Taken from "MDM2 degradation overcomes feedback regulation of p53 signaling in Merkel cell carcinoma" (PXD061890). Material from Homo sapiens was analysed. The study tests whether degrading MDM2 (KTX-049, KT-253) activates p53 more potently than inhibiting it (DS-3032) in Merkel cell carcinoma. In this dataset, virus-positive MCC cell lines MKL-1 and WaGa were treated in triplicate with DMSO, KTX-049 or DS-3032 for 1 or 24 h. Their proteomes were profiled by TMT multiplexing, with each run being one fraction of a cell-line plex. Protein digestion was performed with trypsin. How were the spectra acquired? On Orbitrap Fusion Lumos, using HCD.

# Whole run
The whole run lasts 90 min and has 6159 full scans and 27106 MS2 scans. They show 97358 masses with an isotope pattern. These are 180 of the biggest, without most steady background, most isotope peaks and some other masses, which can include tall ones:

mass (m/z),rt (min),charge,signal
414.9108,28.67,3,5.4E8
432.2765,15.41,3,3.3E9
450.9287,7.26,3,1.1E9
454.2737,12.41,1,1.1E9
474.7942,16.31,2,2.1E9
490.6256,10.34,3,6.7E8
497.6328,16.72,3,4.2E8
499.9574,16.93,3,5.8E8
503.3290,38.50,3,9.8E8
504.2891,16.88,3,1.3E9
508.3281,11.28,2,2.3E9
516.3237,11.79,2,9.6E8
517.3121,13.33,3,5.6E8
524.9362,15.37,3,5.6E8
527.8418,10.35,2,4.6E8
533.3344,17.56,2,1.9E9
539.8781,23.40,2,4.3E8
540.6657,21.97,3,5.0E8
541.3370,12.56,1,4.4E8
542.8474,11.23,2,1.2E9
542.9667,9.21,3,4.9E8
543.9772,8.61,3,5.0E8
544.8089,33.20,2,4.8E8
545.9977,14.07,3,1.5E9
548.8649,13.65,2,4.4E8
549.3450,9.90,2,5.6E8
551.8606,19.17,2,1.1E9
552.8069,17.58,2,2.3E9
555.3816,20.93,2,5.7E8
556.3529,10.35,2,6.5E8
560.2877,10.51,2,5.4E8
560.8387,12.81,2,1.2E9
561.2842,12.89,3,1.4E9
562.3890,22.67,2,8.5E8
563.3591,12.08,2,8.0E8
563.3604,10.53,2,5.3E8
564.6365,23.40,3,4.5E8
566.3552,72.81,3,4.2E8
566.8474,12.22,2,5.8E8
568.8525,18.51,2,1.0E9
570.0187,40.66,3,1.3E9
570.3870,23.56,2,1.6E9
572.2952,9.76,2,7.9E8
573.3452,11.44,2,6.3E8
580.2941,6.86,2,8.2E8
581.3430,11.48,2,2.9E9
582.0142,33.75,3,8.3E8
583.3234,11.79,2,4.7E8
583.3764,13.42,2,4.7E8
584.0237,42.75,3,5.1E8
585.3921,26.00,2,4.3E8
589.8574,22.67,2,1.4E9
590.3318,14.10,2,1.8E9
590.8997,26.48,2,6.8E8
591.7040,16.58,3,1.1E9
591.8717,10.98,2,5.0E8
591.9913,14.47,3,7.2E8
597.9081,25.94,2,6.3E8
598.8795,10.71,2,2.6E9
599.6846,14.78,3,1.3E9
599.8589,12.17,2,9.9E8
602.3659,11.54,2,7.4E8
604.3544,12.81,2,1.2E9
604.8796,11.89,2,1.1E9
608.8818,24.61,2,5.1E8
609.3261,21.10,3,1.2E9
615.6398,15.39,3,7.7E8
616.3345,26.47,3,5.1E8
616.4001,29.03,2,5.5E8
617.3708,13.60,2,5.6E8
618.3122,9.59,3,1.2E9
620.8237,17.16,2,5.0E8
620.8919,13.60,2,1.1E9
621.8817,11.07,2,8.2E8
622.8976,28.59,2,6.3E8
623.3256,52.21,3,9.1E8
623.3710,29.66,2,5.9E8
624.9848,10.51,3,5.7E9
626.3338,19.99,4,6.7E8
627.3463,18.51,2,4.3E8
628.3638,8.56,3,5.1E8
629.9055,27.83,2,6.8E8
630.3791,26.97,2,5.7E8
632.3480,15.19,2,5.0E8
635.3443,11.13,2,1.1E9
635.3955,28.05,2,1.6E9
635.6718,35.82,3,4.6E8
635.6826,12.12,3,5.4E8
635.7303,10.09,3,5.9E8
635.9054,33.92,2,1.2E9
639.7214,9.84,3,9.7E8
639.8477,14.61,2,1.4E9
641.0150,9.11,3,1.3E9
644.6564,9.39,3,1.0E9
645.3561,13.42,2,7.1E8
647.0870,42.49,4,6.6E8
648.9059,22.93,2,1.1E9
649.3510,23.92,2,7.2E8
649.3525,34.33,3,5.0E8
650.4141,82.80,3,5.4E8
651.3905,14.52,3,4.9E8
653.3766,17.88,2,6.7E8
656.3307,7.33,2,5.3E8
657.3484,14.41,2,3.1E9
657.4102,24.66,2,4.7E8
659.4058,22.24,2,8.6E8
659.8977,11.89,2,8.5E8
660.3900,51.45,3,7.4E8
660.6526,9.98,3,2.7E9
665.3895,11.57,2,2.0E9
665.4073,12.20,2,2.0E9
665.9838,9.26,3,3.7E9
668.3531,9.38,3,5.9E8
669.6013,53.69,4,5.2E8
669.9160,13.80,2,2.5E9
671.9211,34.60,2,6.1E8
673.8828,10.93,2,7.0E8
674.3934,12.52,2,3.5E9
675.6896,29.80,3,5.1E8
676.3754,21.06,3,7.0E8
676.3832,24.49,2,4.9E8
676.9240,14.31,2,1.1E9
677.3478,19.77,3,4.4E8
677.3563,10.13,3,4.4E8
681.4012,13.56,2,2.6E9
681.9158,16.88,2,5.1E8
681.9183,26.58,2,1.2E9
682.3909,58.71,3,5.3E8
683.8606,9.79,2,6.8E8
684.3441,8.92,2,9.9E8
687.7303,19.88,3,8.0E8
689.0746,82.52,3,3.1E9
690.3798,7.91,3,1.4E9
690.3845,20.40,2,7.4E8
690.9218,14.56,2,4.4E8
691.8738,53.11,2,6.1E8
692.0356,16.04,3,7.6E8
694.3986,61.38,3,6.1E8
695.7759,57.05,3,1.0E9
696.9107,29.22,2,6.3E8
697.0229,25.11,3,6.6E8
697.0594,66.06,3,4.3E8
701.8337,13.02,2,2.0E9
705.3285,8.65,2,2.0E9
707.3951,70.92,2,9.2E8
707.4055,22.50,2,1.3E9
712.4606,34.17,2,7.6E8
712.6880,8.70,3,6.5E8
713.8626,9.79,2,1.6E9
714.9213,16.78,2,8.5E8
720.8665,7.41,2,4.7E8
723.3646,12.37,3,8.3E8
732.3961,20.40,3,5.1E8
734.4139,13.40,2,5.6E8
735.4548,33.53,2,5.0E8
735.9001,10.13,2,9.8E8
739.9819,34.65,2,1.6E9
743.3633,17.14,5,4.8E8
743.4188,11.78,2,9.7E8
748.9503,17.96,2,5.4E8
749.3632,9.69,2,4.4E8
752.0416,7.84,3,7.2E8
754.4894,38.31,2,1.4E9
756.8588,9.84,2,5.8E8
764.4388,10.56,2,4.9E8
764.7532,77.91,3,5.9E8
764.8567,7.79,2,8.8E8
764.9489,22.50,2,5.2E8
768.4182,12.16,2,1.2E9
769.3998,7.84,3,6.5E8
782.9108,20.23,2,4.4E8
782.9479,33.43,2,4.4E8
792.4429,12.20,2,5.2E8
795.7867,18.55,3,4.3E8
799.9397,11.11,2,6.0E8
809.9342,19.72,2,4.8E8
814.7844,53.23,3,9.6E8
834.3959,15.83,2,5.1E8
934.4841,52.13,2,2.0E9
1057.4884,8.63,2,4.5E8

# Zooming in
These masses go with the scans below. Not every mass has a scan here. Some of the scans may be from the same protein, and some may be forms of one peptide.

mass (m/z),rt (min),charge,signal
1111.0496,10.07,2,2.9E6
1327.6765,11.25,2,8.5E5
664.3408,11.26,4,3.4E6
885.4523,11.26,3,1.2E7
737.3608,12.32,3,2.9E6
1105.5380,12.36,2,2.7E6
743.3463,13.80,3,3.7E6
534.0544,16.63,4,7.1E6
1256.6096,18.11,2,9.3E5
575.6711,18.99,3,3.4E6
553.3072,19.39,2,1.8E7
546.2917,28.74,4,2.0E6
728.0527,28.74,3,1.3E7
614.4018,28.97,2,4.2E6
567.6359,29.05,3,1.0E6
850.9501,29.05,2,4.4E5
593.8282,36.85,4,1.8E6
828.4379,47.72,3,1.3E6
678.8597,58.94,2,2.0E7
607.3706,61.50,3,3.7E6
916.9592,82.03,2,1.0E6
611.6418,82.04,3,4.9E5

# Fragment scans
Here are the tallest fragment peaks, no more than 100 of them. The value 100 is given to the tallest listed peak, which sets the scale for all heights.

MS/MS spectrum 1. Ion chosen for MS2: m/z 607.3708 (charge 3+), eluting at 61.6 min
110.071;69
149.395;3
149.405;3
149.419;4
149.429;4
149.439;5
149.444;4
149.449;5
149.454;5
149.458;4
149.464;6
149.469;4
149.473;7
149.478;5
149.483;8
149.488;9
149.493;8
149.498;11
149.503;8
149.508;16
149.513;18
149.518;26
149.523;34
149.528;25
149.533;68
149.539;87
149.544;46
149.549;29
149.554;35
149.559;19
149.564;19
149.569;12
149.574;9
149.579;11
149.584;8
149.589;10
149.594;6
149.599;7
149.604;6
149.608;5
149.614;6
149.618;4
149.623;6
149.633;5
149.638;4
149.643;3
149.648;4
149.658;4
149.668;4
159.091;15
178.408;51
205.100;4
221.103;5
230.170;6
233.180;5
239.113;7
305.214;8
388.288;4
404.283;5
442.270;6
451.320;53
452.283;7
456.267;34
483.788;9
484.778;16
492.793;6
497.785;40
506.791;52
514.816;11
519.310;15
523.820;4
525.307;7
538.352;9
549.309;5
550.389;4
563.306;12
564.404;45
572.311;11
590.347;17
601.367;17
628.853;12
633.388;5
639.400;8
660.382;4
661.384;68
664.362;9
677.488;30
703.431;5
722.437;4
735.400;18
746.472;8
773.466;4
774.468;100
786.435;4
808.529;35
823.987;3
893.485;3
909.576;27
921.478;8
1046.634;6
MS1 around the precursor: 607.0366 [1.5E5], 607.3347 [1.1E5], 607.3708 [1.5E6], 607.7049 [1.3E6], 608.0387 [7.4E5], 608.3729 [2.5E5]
Peptide call: [TMTpro]-VDAALHTMLLK[TMTpro] [secure]
What each peak is:
immonium H: 110.071
internal HT-H2O: 221.103
internal HT: 239.113
whole tag: 305.214
b1: 404.283
y1: 451.320
b6++: 456.267
b7-H2O++: 497.785
b7++: 506.791
y6-H2O++: 514.816
b2: 519.310
y6++: 523.820
b8-H2O++: 563.306
y2: 564.404
b8++: 572.311
b3: 590.347
precursor-H2O+++: 601.367
b9++: 628.853
a4: 633.388
b4: 661.384
y3: 677.488
a5: 746.472
b5: 774.468
y4: 808.529
y5: 909.576
y6: 1046.634
Further peaks fit a co-eluting peptide: [TMTpro]-FPDAWLM[Oxidation]TSK[TMTpro] (3+, m/z 607.34): y2 538.352, y3 639.400, b3 664.362, b4 735.400, y4 786.435, b5 921.478

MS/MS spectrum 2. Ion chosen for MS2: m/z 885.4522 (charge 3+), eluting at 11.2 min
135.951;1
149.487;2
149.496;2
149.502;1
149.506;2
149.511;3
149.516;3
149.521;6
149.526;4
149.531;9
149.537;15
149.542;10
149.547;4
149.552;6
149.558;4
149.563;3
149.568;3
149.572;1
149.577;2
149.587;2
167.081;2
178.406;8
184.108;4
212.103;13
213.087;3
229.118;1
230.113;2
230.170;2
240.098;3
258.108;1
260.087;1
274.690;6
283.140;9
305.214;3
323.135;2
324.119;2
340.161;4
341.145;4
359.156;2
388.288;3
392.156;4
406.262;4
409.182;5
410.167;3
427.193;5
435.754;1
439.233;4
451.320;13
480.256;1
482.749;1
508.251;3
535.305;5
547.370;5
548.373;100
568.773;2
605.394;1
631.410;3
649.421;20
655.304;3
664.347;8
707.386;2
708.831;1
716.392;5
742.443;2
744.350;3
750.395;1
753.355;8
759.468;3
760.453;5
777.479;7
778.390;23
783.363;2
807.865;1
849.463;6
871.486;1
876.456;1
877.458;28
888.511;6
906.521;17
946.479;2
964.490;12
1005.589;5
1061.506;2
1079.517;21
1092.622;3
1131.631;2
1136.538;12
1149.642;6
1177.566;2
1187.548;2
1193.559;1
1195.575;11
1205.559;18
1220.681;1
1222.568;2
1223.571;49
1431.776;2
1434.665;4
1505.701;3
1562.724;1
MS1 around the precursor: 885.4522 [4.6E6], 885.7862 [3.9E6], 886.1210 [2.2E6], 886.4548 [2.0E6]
Peptide call: [TMTpro]-TEENVSDGSPNAGSVEQTPK[TMTpro] [secure]
What each peak is:
internal PN-CO: 184.108
internal PN: 212.103
internal VE: 229.118
internal QT: 230.113
internal EQ-H2O: 240.098
internal EQ: 258.108
internal SDG: 260.087
y2++: 274.690
internal PNA: 283.140
whole tag: 305.214
internal PNAG: 340.161
internal EQT-H2O: 341.145
internal EQT: 359.156
b1: 406.262
internal PNAGS: 427.193
y1: 451.320
b2: 535.305
y2: 548.373
y3-H2O: 631.410
y3: 649.421
b3: 664.347
y11-H2O++: 707.386
y11++: 716.392
a4: 750.395
y4-H2O: 759.468
y4-NH3: 760.453
y4: 777.479
b4: 778.390
a5: 849.463
b5: 877.458
y5-H2O: 888.511
y5: 906.521
b6-H2O: 946.479
b6: 964.490
y6: 1005.589
b7-H2O: 1061.506
b7: 1079.517
y7: 1092.622
y8-H2O: 1131.631
b8: 1136.538
y8: 1149.642
a9: 1195.575
b9-H2O: 1205.559
y9: 1220.681
b9: 1223.571
y11: 1431.776
b11: 1434.665
b12: 1505.701
b13: 1562.724

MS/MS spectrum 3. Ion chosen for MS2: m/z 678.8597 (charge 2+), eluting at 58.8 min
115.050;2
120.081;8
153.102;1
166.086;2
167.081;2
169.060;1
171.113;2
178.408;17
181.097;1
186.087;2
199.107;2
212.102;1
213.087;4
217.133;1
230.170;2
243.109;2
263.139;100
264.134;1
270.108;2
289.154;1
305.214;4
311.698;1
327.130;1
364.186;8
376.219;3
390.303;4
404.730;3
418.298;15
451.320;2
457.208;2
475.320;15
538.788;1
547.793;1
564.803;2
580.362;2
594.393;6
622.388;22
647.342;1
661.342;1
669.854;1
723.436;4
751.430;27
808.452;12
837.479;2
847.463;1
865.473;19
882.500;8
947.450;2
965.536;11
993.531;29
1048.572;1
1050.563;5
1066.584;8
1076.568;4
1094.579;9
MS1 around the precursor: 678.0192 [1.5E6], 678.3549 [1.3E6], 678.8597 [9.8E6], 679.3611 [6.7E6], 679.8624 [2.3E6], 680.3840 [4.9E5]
Peptide call: [TMTpro]-LGFEGGQTPF [secure]
What each peak is:
internal GG: 115.050
immonium F: 120.081
y1: 166.086
internal TP-CO: 171.113
internal TP-H2O: 181.097
internal GQ: 186.087
internal TP: 199.107
internal GGQ: 243.109
y2: 263.139
whole tag: 305.214
y3: 364.186
a1: 390.303
b1: 418.298
b2: 475.320
a3: 594.393
b3: 622.388
precursor-H2O++: 669.854
a4: 723.436
b4: 751.430
b5: 808.452
a6: 837.479
b6-H2O: 847.463
b6: 865.473
a7: 965.536
b7: 993.531
a8: 1066.584
b8-H2O: 1076.568
b8: 1094.579

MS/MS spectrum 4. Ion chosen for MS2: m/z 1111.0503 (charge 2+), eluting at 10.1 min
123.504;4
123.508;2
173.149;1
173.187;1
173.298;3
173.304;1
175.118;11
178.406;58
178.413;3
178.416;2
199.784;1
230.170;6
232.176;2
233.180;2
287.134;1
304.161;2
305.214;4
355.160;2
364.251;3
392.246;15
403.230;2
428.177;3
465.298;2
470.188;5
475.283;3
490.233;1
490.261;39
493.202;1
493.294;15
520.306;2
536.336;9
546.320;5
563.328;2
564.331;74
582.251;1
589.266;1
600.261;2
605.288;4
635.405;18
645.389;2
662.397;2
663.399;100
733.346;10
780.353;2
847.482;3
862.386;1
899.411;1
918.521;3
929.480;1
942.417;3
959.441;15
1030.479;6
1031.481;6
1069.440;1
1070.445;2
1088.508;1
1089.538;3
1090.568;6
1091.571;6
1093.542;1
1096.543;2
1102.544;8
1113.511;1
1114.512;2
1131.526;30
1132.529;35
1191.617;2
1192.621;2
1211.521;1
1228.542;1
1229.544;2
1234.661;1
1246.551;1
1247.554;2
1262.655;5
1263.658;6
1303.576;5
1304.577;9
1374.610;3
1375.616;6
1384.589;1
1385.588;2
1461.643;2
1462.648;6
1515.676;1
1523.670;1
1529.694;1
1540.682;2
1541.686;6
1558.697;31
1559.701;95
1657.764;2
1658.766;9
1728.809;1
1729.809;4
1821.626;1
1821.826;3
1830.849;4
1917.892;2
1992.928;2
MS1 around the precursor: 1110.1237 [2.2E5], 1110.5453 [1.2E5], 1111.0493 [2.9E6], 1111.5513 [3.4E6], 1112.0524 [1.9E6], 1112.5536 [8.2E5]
Peptide call: [TMTpro]-STAVPSAGDTAPEQDSVER [secure]
What each peak is:
y1: 175.118
y2-NH3: 287.134
y2: 304.161
whole tag: 305.214
internal PEQ: 355.160
a1: 364.251
b1: 392.246
y3: 403.230
internal PSAGD: 428.177
a2: 465.298
internal PEQD: 470.188
b2-H2O: 475.283
y4: 490.261
b2: 493.294
a3: 536.336
b3-H2O: 546.320
b3: 564.331
y5: 605.288
a4: 635.405
b4-H2O: 645.389
b4: 663.399
y6: 733.346
b6: 847.482
y7: 862.386
b7: 918.521
y8-NH3: 942.417
y8: 959.441
y9: 1030.479
y9 iso1: 1031.481
b9: 1090.568
b9 iso1: 1091.571
precursor-NH3++: 1102.544
y10-H2O: 1113.511
y10: 1131.526
y10 iso1: 1132.529
b10: 1191.617
b10 iso1: 1192.621
y11-H2O: 1228.542
a11: 1234.661
y11: 1246.551
b11: 1262.655
b11 iso1: 1263.658
y12: 1303.576
y13: 1374.610
y14: 1461.643
y15-H2O: 1540.682
y15: 1558.697
y16: 1657.764
y17: 1728.809

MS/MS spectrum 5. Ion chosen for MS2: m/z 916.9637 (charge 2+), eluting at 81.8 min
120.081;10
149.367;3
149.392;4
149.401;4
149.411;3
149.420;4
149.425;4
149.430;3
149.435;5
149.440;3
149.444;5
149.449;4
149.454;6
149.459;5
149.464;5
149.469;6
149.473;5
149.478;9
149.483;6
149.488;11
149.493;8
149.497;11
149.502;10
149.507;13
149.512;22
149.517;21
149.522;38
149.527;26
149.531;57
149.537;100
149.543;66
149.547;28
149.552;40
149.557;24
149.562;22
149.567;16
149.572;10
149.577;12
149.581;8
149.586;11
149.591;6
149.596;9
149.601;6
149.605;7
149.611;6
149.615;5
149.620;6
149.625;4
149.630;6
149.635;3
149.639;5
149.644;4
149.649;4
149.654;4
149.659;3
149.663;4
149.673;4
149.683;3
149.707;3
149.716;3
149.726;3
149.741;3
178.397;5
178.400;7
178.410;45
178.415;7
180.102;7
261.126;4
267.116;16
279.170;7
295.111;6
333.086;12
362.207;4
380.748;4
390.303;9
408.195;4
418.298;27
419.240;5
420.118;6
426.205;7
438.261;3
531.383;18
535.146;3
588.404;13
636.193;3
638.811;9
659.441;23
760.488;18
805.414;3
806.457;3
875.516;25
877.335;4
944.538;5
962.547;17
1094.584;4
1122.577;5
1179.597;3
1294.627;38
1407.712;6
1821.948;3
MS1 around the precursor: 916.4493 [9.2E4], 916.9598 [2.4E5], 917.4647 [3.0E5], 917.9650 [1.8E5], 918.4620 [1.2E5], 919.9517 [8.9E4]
Peptide call: [TMTpro]-IIGATDSC[Carbamidomethyl]GDLM[Oxidation]FL [probable]
What each peak is:
immonium F: 120.081
y2: 279.170
internal C[Carbamidomethyl]GD: 333.086
y3-CH4SO: 362.207
a1: 390.303
y3-H2O: 408.195
b1: 418.298
internal DSC[Carbamidomethyl]G: 420.118
y3: 426.205
b2: 531.383
b3: 588.404
b4: 659.441
b5: 760.488
b6: 875.516
b7-H2O: 944.538
b7: 962.547
a8: 1094.584
b8: 1122.577
b9: 1179.597
b10: 1294.627
b11: 1407.712

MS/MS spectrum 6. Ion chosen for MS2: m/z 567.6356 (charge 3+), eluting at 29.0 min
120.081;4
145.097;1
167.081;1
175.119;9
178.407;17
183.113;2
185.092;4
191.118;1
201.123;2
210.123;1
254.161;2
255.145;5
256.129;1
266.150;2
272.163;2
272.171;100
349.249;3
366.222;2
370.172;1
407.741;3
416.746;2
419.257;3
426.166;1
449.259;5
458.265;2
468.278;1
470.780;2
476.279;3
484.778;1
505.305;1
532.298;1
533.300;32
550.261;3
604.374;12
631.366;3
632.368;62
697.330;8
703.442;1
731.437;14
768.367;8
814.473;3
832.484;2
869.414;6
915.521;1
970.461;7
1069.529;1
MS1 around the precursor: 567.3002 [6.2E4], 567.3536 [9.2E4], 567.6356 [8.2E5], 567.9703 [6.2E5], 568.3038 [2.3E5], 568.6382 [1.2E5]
Peptide call: [TMTpro]-NGGVVTTAFYDPR [secure]
What each peak is:
immonium F: 120.081
y1: 175.119
internal VT-H2O: 183.113
internal VT: 201.123
y2-H2O: 254.161
y2-NH3: 255.145
y2: 272.171
y3-NH3: 370.172
b1: 419.257
internal FYD: 426.166
b2-H2O: 458.265
b2: 476.279
a3: 505.305
b3: 533.300
y4: 550.261
a4: 604.374
b4: 632.368
y5: 697.330
a5: 703.442
b5: 731.437
y6: 768.367
b6-H2O: 814.473
b6: 832.484
y7: 869.414
b7-H2O: 915.521
y8: 970.461
y9: 1069.529

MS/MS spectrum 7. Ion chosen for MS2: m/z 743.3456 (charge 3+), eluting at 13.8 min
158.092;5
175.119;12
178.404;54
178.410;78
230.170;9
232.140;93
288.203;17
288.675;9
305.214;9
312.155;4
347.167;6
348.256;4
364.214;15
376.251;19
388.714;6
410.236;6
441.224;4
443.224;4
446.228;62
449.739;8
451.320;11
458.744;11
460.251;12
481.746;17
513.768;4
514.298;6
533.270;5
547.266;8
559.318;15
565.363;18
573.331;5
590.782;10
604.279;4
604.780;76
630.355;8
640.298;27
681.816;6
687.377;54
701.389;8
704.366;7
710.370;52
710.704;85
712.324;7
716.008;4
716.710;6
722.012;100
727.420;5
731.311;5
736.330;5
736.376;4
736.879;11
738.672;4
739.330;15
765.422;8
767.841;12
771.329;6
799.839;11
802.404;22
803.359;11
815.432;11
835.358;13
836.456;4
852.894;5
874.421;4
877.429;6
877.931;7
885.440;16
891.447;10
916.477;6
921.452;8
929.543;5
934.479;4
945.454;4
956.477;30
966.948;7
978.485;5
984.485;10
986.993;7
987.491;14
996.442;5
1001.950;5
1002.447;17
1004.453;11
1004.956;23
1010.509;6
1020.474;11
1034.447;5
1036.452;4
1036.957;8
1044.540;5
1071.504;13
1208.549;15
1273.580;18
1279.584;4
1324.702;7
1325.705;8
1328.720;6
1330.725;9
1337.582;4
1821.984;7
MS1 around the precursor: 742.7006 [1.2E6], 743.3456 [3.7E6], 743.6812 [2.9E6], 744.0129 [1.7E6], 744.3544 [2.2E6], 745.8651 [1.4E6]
Peptide call: [TMTpro]-RDAEDAMDAM[Oxidation]DGAVLDGR [secure]
What each peak is:
y1-NH3: 158.092
y1: 175.119
y2: 232.140
b2++: 288.675
whole tag: 305.214
y3: 347.167
b4++: 388.714
y4-NH3: 443.224
b5++: 446.228
y4: 460.251
b6++: 481.746
b7++: 547.266
y5: 559.318
b8++: 604.780
y6: 630.355
b9++: 640.298
y7: 687.377
precursor-CH4SO+++: 722.012
b11++: 771.329
b12++: 799.839
y8: 802.404
b13++: 835.358
b5-NH3: 874.421
y9-CH4SO: 885.440
b5: 891.447
b6-NH3: 945.454
y10-CH4SO: 956.477
y10: 1020.474
y11-CH4SO: 1071.504
b8: 1208.549
y13-CH4SO: 1273.580
b9: 1279.584
y13: 1337.582

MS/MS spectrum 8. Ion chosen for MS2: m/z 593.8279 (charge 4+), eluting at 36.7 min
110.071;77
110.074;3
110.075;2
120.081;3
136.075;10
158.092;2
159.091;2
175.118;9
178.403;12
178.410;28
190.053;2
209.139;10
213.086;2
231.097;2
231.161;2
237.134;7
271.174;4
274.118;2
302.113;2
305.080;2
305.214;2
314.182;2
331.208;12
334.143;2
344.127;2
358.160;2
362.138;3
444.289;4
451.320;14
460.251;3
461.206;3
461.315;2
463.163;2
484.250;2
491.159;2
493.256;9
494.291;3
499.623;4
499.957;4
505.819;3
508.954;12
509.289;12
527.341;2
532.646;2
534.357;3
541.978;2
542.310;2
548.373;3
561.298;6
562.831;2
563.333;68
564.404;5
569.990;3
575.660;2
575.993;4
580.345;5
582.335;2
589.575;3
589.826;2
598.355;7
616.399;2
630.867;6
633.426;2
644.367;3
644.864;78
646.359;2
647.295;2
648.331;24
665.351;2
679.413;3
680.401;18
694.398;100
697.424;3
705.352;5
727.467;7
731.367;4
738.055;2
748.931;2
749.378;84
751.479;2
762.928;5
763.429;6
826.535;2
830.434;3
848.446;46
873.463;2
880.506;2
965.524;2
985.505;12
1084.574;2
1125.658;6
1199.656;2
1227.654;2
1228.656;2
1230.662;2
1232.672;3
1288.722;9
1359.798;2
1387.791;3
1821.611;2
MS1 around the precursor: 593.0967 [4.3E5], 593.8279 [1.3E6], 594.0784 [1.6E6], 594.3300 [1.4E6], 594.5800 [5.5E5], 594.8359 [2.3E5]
Peptide call: [TMTpro]-RPPILEDYVHVTSTEGVR [secure]
What each peak is:
immonium H: 110.071
immonium Y: 136.075
y1-NH3: 158.092
y1: 175.118
internal VH-CO: 209.139
internal TE-H2O: 213.086
internal TE: 231.097
b1++: 231.161
internal VH: 237.134
b2-NH3++: 271.174
whole tag: 305.214
y3-NH3: 314.182
y3: 331.208
internal LED: 358.160
y4: 460.251
b1: 461.315
y9-H2O++: 484.250
y9++: 493.256
b6++: 505.819
b10+++: 508.954
b10+++ iso1: 509.289
b11+++: 541.978
b11+++ iso1: 542.310
y5: 561.298
b7++: 563.333
b12+++: 575.660
b12+++ iso1: 575.993
precursor-NH3++++: 589.575
precursor-NH3++++ iso1: 589.826
b8++: 644.864
y6: 648.331
internal PPILED: 665.351
b9++: 694.398
y7-H2O: 731.367
y7: 749.378
b4-NH3: 751.479
b10++: 762.928
b10++ iso1: 763.429
y8-H2O: 830.434
y8: 848.446
y9: 985.505
y10: 1084.574
b7: 1125.658
b8: 1288.722
a9: 1359.798
b9: 1387.791

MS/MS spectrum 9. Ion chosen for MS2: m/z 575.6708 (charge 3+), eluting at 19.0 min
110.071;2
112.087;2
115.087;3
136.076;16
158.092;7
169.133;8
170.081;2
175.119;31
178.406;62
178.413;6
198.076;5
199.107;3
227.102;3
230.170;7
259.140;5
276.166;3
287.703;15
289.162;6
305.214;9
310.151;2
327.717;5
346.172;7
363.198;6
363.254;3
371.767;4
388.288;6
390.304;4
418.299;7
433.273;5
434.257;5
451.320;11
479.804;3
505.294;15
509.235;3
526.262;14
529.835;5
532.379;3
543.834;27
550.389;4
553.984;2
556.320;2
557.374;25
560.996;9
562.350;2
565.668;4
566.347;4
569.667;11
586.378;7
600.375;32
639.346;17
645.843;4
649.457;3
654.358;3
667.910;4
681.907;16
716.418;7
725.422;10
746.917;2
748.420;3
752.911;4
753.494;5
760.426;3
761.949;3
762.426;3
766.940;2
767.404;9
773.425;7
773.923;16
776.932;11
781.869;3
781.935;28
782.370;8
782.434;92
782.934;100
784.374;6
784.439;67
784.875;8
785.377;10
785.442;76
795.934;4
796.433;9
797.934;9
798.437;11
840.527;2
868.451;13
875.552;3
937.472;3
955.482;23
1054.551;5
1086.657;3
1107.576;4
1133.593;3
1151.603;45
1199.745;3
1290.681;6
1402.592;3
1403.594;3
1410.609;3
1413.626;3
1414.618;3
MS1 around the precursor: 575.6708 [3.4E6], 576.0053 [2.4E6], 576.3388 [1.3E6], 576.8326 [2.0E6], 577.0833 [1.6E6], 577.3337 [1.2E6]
Peptide call: [TMTpro]-LRPVSTQLYSTR [secure]
What each peak is:
immonium R-NH3: 112.087
immonium Y: 136.076
y1-NH3: 158.092
y1: 175.119
y2-NH3: 259.140
y2: 276.166
b2++: 287.703
whole tag: 305.214
b3-NH3++: 327.717
y3-NH3: 346.172
y3: 363.198
a1: 390.304
b1: 418.299
b6++: 479.804
y4-NH3: 509.235
y4: 526.262
b7++: 543.834
b2-NH3: 557.374
precursor-H2O+++: 569.667
b8++: 600.375
y5: 639.346
y11-NH3++: 645.843
y11++: 654.358
b9++: 681.907
b10-H2O++: 716.418
b10++: 725.422
b4-NH3: 753.494
b11-H2O++: 766.940
y6: 767.404
b5-NH3: 840.527
y7: 868.451
y8-H2O: 937.472
y8: 955.482
y9: 1054.551
b7: 1086.657
y10-H2O: 1133.593
y10: 1151.603
b8: 1199.745
y11-NH3: 1290.681

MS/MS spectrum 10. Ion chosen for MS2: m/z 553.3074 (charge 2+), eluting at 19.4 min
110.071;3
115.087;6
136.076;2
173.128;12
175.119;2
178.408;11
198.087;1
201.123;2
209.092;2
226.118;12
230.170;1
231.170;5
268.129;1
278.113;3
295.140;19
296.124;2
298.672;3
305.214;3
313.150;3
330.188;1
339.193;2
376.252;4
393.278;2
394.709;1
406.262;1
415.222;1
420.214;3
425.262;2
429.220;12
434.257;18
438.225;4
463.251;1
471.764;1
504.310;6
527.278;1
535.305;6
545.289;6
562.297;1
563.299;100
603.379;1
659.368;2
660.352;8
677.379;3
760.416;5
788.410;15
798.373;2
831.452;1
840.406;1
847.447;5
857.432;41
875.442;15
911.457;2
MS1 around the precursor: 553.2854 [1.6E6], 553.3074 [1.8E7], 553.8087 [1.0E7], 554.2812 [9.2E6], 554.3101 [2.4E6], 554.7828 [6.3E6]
Peptide call: [TMTpro]-EEPQSIV [secure]
What each peak is:
internal SI-CO: 173.128
internal SI: 201.123
internal PQ: 226.118
y2: 231.170
internal PQS-H2O: 295.140
whole tag: 305.214
internal PQS: 313.150
a1: 406.262
b1: 434.257
a2: 535.305
b2-H2O: 545.289
b2: 563.299
b3: 660.352
a4: 760.416
b4: 788.410
a5: 847.447
b5-H2O: 857.432
b5: 875.442
Further peaks fit a co-eluting peptide: [TMTpro]-AQVQLDSDHLEEDIHR (4+, m/z 553.03): y1 175.119, y3 425.262, b2 504.310, b3 603.379, y6 798.373, y7 911.457

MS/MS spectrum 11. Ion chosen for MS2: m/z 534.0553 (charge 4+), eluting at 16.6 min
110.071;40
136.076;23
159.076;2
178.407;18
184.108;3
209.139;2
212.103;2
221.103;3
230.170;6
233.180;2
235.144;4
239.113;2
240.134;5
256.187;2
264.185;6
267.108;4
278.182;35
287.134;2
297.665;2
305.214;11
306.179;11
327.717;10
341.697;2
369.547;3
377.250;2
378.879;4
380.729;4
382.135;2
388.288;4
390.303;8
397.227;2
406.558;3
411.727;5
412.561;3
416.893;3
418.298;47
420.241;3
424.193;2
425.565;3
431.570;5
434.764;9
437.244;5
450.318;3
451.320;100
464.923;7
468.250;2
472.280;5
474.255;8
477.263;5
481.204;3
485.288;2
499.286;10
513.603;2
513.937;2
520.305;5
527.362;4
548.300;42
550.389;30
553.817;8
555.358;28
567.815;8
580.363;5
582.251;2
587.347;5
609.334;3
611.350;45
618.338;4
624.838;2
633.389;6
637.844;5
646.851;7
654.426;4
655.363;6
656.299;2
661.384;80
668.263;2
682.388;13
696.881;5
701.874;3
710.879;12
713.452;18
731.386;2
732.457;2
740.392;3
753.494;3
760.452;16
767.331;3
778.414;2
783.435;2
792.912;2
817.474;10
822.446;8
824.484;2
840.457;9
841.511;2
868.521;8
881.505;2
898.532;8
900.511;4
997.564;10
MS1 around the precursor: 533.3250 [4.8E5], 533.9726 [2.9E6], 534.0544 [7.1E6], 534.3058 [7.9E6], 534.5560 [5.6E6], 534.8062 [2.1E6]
Peptide call: [TMTpro]-IHVVDEHTGQYVK[TMTpro] [secure]
What each peak is:
immonium H: 110.071
immonium Y: 136.076
internal TG: 159.076
internal HT-H2O: 221.103
internal HT: 239.113
internal EH: 267.108
b2++: 278.182
internal TGQ: 287.134
whole tag: 305.214
b3++: 327.717
b4++: 377.250
b7+++: 378.879
internal DEH: 382.135
a1: 390.303
b8+++: 412.561
b1: 418.298
internal HTGQ: 424.193
b9+++: 431.570
b5++: 434.764
y1: 451.320
b10+++: 474.255
internal VDEH: 481.204
b6++: 499.286
a2: 527.362
y2: 550.389
b2: 555.358
b7++: 567.815
b8-H2O++: 609.334
b8++: 618.338
b9-H2O++: 637.844
b9++: 646.851
b3: 654.426
b10-H2O++: 701.874
b10++: 710.879
y3: 713.452
y10-H2O++: 731.386
y10++: 740.392
b4: 753.494
y4-NH3: 824.484
y4: 841.511
b5: 868.521
y5-NH3: 881.505
y5: 898.532
b6: 997.564
Further peaks fit a co-eluting peptide: [TMTpro]-DGALVGTAC[Carbamidomethyl]K[TMTpro] (3+, m/z 533.97): b2 477.263, b3 548.300, y2 611.350, b4 661.384, y3 682.388, b5 760.452, y4 783.435, b6 817.474, y5 840.457

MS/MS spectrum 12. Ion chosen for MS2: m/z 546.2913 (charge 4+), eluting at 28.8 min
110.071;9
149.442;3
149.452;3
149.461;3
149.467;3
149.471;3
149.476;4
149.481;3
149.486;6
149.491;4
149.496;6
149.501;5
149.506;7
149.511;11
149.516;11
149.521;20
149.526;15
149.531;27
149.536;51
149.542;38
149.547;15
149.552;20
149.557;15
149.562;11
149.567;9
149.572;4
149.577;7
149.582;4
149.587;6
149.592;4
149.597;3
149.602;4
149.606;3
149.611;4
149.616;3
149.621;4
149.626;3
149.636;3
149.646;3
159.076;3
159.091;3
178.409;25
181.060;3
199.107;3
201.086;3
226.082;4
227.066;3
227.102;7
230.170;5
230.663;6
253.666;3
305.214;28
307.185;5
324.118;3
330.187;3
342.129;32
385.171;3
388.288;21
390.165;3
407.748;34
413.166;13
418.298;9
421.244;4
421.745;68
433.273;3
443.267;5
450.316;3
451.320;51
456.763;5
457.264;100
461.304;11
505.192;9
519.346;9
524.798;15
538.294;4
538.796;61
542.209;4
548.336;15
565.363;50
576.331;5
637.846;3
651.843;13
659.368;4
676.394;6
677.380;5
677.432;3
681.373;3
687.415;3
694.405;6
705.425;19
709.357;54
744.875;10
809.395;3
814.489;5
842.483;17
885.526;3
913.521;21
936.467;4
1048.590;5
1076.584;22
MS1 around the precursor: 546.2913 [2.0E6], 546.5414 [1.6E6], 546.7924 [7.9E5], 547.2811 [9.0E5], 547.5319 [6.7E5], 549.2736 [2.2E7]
Peptide call: [TMTpro]-LTWHAYPEDAENK[TMTpro] [secure]
What each peak is:
immonium H: 110.071
immonium W: 159.091
internal PE-CO: 199.107
internal AE: 201.086
internal PE: 227.102
whole tag: 305.214
internal PED-H2O: 324.118
internal PED: 342.129
internal YPE: 390.165
internal PEDA: 413.166
b1: 418.298
b4++: 421.745
y1: 451.320
b5++: 457.264
internal YPED: 505.192
b2: 519.346
b6++: 538.796
internal PEDAE: 542.209
y2-NH3: 548.336
y2: 565.363
b8++: 651.843
y3-H2O: 676.394
y3-NH3: 677.380
a3: 677.432
b3-H2O: 687.415
y3: 694.405
b3: 705.425
b9++: 709.357
b10++: 744.875
b11++: 809.395
a4: 814.489
b4: 842.483
a5: 885.526
b5: 913.521
a6: 1048.590
b6: 1076.584

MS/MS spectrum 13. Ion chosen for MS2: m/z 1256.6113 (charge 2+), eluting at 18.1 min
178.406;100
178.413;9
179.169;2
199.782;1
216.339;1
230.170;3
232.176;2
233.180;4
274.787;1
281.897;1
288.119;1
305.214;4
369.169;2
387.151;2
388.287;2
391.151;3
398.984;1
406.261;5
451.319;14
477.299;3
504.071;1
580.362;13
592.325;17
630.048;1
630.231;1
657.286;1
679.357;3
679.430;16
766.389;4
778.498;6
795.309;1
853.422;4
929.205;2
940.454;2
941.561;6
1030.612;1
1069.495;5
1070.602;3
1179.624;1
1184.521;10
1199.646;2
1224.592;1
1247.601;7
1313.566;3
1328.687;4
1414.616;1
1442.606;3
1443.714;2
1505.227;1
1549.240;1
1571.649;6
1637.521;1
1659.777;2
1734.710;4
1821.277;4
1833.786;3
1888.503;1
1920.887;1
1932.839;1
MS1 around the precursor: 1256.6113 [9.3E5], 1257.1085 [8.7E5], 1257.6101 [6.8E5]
Peptide call: [TMTpro]-TADSSSSEDEEEYVVEK[TMTpro] [secure]
What each peak is:
whole tag: 305.214
b1: 406.261
y1: 451.319
b2: 477.299
y2: 580.362
b3: 592.325
b4: 679.357
y3: 679.430
b5: 766.389
y4: 778.498
b6: 853.422
b7: 940.454
y5: 941.561
b8: 1069.495
y6: 1070.602
b9: 1184.521
y7: 1199.646
precursor-H2O++: 1247.601
b10: 1313.566
y8: 1328.687
a11: 1414.616
b11: 1442.606
y9: 1443.714
b12: 1571.649
y11: 1659.777
b13: 1734.710
b14: 1833.786
y14: 1920.887
b15: 1932.839

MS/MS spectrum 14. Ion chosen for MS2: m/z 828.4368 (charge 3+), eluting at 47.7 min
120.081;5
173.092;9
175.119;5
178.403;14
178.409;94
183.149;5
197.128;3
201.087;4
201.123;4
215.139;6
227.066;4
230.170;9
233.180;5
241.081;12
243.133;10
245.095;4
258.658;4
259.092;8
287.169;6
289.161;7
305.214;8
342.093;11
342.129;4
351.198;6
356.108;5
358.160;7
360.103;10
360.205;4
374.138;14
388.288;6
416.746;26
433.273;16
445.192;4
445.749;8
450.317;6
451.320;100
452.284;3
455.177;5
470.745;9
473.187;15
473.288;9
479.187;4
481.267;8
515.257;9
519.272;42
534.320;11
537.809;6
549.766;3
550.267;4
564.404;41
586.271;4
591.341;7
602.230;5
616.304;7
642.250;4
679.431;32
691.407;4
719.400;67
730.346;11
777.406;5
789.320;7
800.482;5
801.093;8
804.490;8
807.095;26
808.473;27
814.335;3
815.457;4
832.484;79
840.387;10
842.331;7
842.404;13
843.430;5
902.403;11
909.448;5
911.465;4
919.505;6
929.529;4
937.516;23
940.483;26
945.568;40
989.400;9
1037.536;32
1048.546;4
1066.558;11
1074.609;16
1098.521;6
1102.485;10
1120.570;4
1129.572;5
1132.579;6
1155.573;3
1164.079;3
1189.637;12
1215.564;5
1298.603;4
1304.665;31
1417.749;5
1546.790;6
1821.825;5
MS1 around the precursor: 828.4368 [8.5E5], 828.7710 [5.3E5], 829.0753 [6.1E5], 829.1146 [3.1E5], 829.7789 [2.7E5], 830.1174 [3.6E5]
Peptide call: [TMTpro]-QTGQIIEDDLEEEDIK[TMTpro] [secure]
What each peak is:
internal IE-CO: 215.139
internal EE-H2O: 241.081
internal IE: 243.133
internal EE: 259.092
whole tag: 305.214
internal EDD-H2O: 342.093
internal IED: 358.160
internal EDD: 360.103
b1: 433.273
y1: 451.320
internal IEDD: 473.187
b2: 534.320
y2: 564.404
b3: 591.341
y3: 679.431
a4: 691.407
b4: 719.400
a5: 804.490
y4: 808.473
b5-NH3: 815.457
b5: 832.484
y5-H2O: 919.505
y5: 937.516
b6: 945.568
y6-H2O: 1048.546
y6: 1066.558
b7: 1074.609
b8: 1189.637
b9: 1304.665
b10: 1417.749
b11: 1546.790

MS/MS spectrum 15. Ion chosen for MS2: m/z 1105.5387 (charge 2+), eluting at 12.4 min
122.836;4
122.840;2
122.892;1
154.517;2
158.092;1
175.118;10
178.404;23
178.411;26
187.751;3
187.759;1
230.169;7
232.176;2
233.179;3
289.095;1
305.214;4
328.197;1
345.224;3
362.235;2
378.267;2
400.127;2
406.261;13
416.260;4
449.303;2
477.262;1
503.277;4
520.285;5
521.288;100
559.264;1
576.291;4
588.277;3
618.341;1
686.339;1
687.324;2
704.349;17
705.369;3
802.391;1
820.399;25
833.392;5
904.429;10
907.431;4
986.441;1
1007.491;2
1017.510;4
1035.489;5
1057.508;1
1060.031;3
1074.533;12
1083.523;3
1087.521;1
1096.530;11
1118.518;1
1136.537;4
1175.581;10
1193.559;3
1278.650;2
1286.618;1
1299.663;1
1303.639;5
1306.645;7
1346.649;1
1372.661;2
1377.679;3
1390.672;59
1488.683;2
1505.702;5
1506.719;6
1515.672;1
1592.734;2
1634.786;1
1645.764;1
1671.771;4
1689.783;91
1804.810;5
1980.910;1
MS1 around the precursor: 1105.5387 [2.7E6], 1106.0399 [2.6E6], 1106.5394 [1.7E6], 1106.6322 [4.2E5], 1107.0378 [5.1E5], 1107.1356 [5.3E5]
Peptide call: [TMTpro]-TDPSDSQTGLAEQC[Carbamidomethyl]AGIR [secure]
What each peak is:
y1-NH3: 158.092
y1: 175.118
internal QC[Carbamidomethyl]: 289.095
whole tag: 305.214
y3-NH3: 328.197
y3: 345.224
a1: 378.267
b1: 406.261
y4: 416.260
b2-H2O: 503.277
b2: 521.288
y5-NH3: 559.264
y5: 576.291
b3: 618.341
y6-NH3: 687.324
y6: 704.349
b4: 705.369
b5-H2O: 802.391
b5: 820.399
y7: 833.392
y8: 904.429
b6: 907.431
a7: 1007.491
y9: 1017.510
b7: 1035.489
y10-NH3: 1057.508
y10: 1074.533
precursor-H2O++: 1096.530
b8-H2O: 1118.518
b8: 1136.537
y11: 1175.581
b9: 1193.559
a10: 1278.650
y12-NH3: 1286.618
y12: 1303.639
b10: 1306.645
y13-H2O: 1372.661
b11: 1377.679
y13: 1390.672
y14-NH3: 1488.683
y14: 1505.702
b12: 1506.719
y15: 1592.734
b13: 1634.786
y16-H2O: 1671.771
y16: 1689.783
y17: 1804.810

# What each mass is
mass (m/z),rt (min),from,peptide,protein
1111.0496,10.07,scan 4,[TMTpro]-STAVPSAGDTAPEQDSVER,CHTF18
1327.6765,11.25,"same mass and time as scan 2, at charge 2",[TMTpro]-TEENVSDGSPNAGSVEQTPK[TMTpro],CDKN1B
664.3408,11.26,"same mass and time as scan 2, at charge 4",[TMTpro]-TEENVSDGSPNAGSVEQTPK[TMTpro],CDKN1B
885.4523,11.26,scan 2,[TMTpro]-TEENVSDGSPNAGSVEQTPK[TMTpro],CDKN1B
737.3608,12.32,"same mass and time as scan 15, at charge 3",[TMTpro]-TDPSDSQTGLAEQC[Carbamidomethyl]AGIR,CDKN1B
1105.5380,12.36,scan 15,[TMTpro]-TDPSDSQTGLAEQC[Carbamidomethyl]AGIR,CDKN1B
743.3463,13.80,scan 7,[TMTpro]-RDAEDAMDAM[Oxidation]DGAVLDGR,SRSF2
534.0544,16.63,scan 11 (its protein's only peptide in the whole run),[TMTpro]-IHVVDEHTGQYVK[TMTpro],AHI1 (rests on one peptide)
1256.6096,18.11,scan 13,[TMTpro]-TADSSSSEDEEEYVVEK[TMTpro],CBX5
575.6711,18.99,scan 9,[TMTpro]-LRPVSTQLYSTR,CHTF18
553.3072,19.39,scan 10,[TMTpro]-EEPQSIV,HMGN5 (or a close relative)
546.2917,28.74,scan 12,[TMTpro]-LTWHAYPEDAENK[TMTpro],CBX5
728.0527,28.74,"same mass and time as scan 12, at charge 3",[TMTpro]-LTWHAYPEDAENK[TMTpro],CBX5
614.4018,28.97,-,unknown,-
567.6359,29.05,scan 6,[TMTpro]-NGGVVTTAFYDPR,MRPL15
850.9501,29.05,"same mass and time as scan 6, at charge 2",[TMTpro]-NGGVVTTAFYDPR,MRPL15
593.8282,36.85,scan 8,[TMTpro]-RPPILEDYVHVTSTEGVR,CHTF18
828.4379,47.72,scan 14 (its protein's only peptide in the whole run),[TMTpro]-QTGQIIEDDLEEEDIK[TMTpro],CCDC82 (rests on one peptide)
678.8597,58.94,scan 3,[TMTpro]-LGFEGGQTPF,MRPL15
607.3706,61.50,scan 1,[TMTpro]-VDAALHTMLLK[TMTpro],NAA35
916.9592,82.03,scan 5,[TMTpro]-IIGATDSC[Carbamidomethyl]GDLM[Oxidation]FL,CBX5
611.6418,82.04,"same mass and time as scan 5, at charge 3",[TMTpro]-IIGATDSC[Carbamidomethyl]GDLM[Oxidation]FL,CBX5

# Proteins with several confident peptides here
- Scans 2 and 15: 2 peptides of Cyclin-dependent kinase inhibitor 1B (CDKN1B, P46527). These scans cover residues 135-152 and 170-189 of its 198 residues.
- Scans 3 and 6: 2 peptides of Large ribosomal subunit protein uL15m (MRPL15, Q9P015). These scans cover residues 65-74 and 170-182 of its 296 residues.
- Scans 4, 8 and 9: 3 peptides of Chromosome transmission fidelity protein 18 homolog (CHTF18, Q8WVB6). These scans cover residues 170-187, 773-784 and 924-942 of its 975 residues.
- Scans 5, 12 and 13: 3 peptides of Chromobox protein homolog 5 (CBX5, P45973). These scans cover residues 8-24, 126-139 and 172-184 of its 191 residues.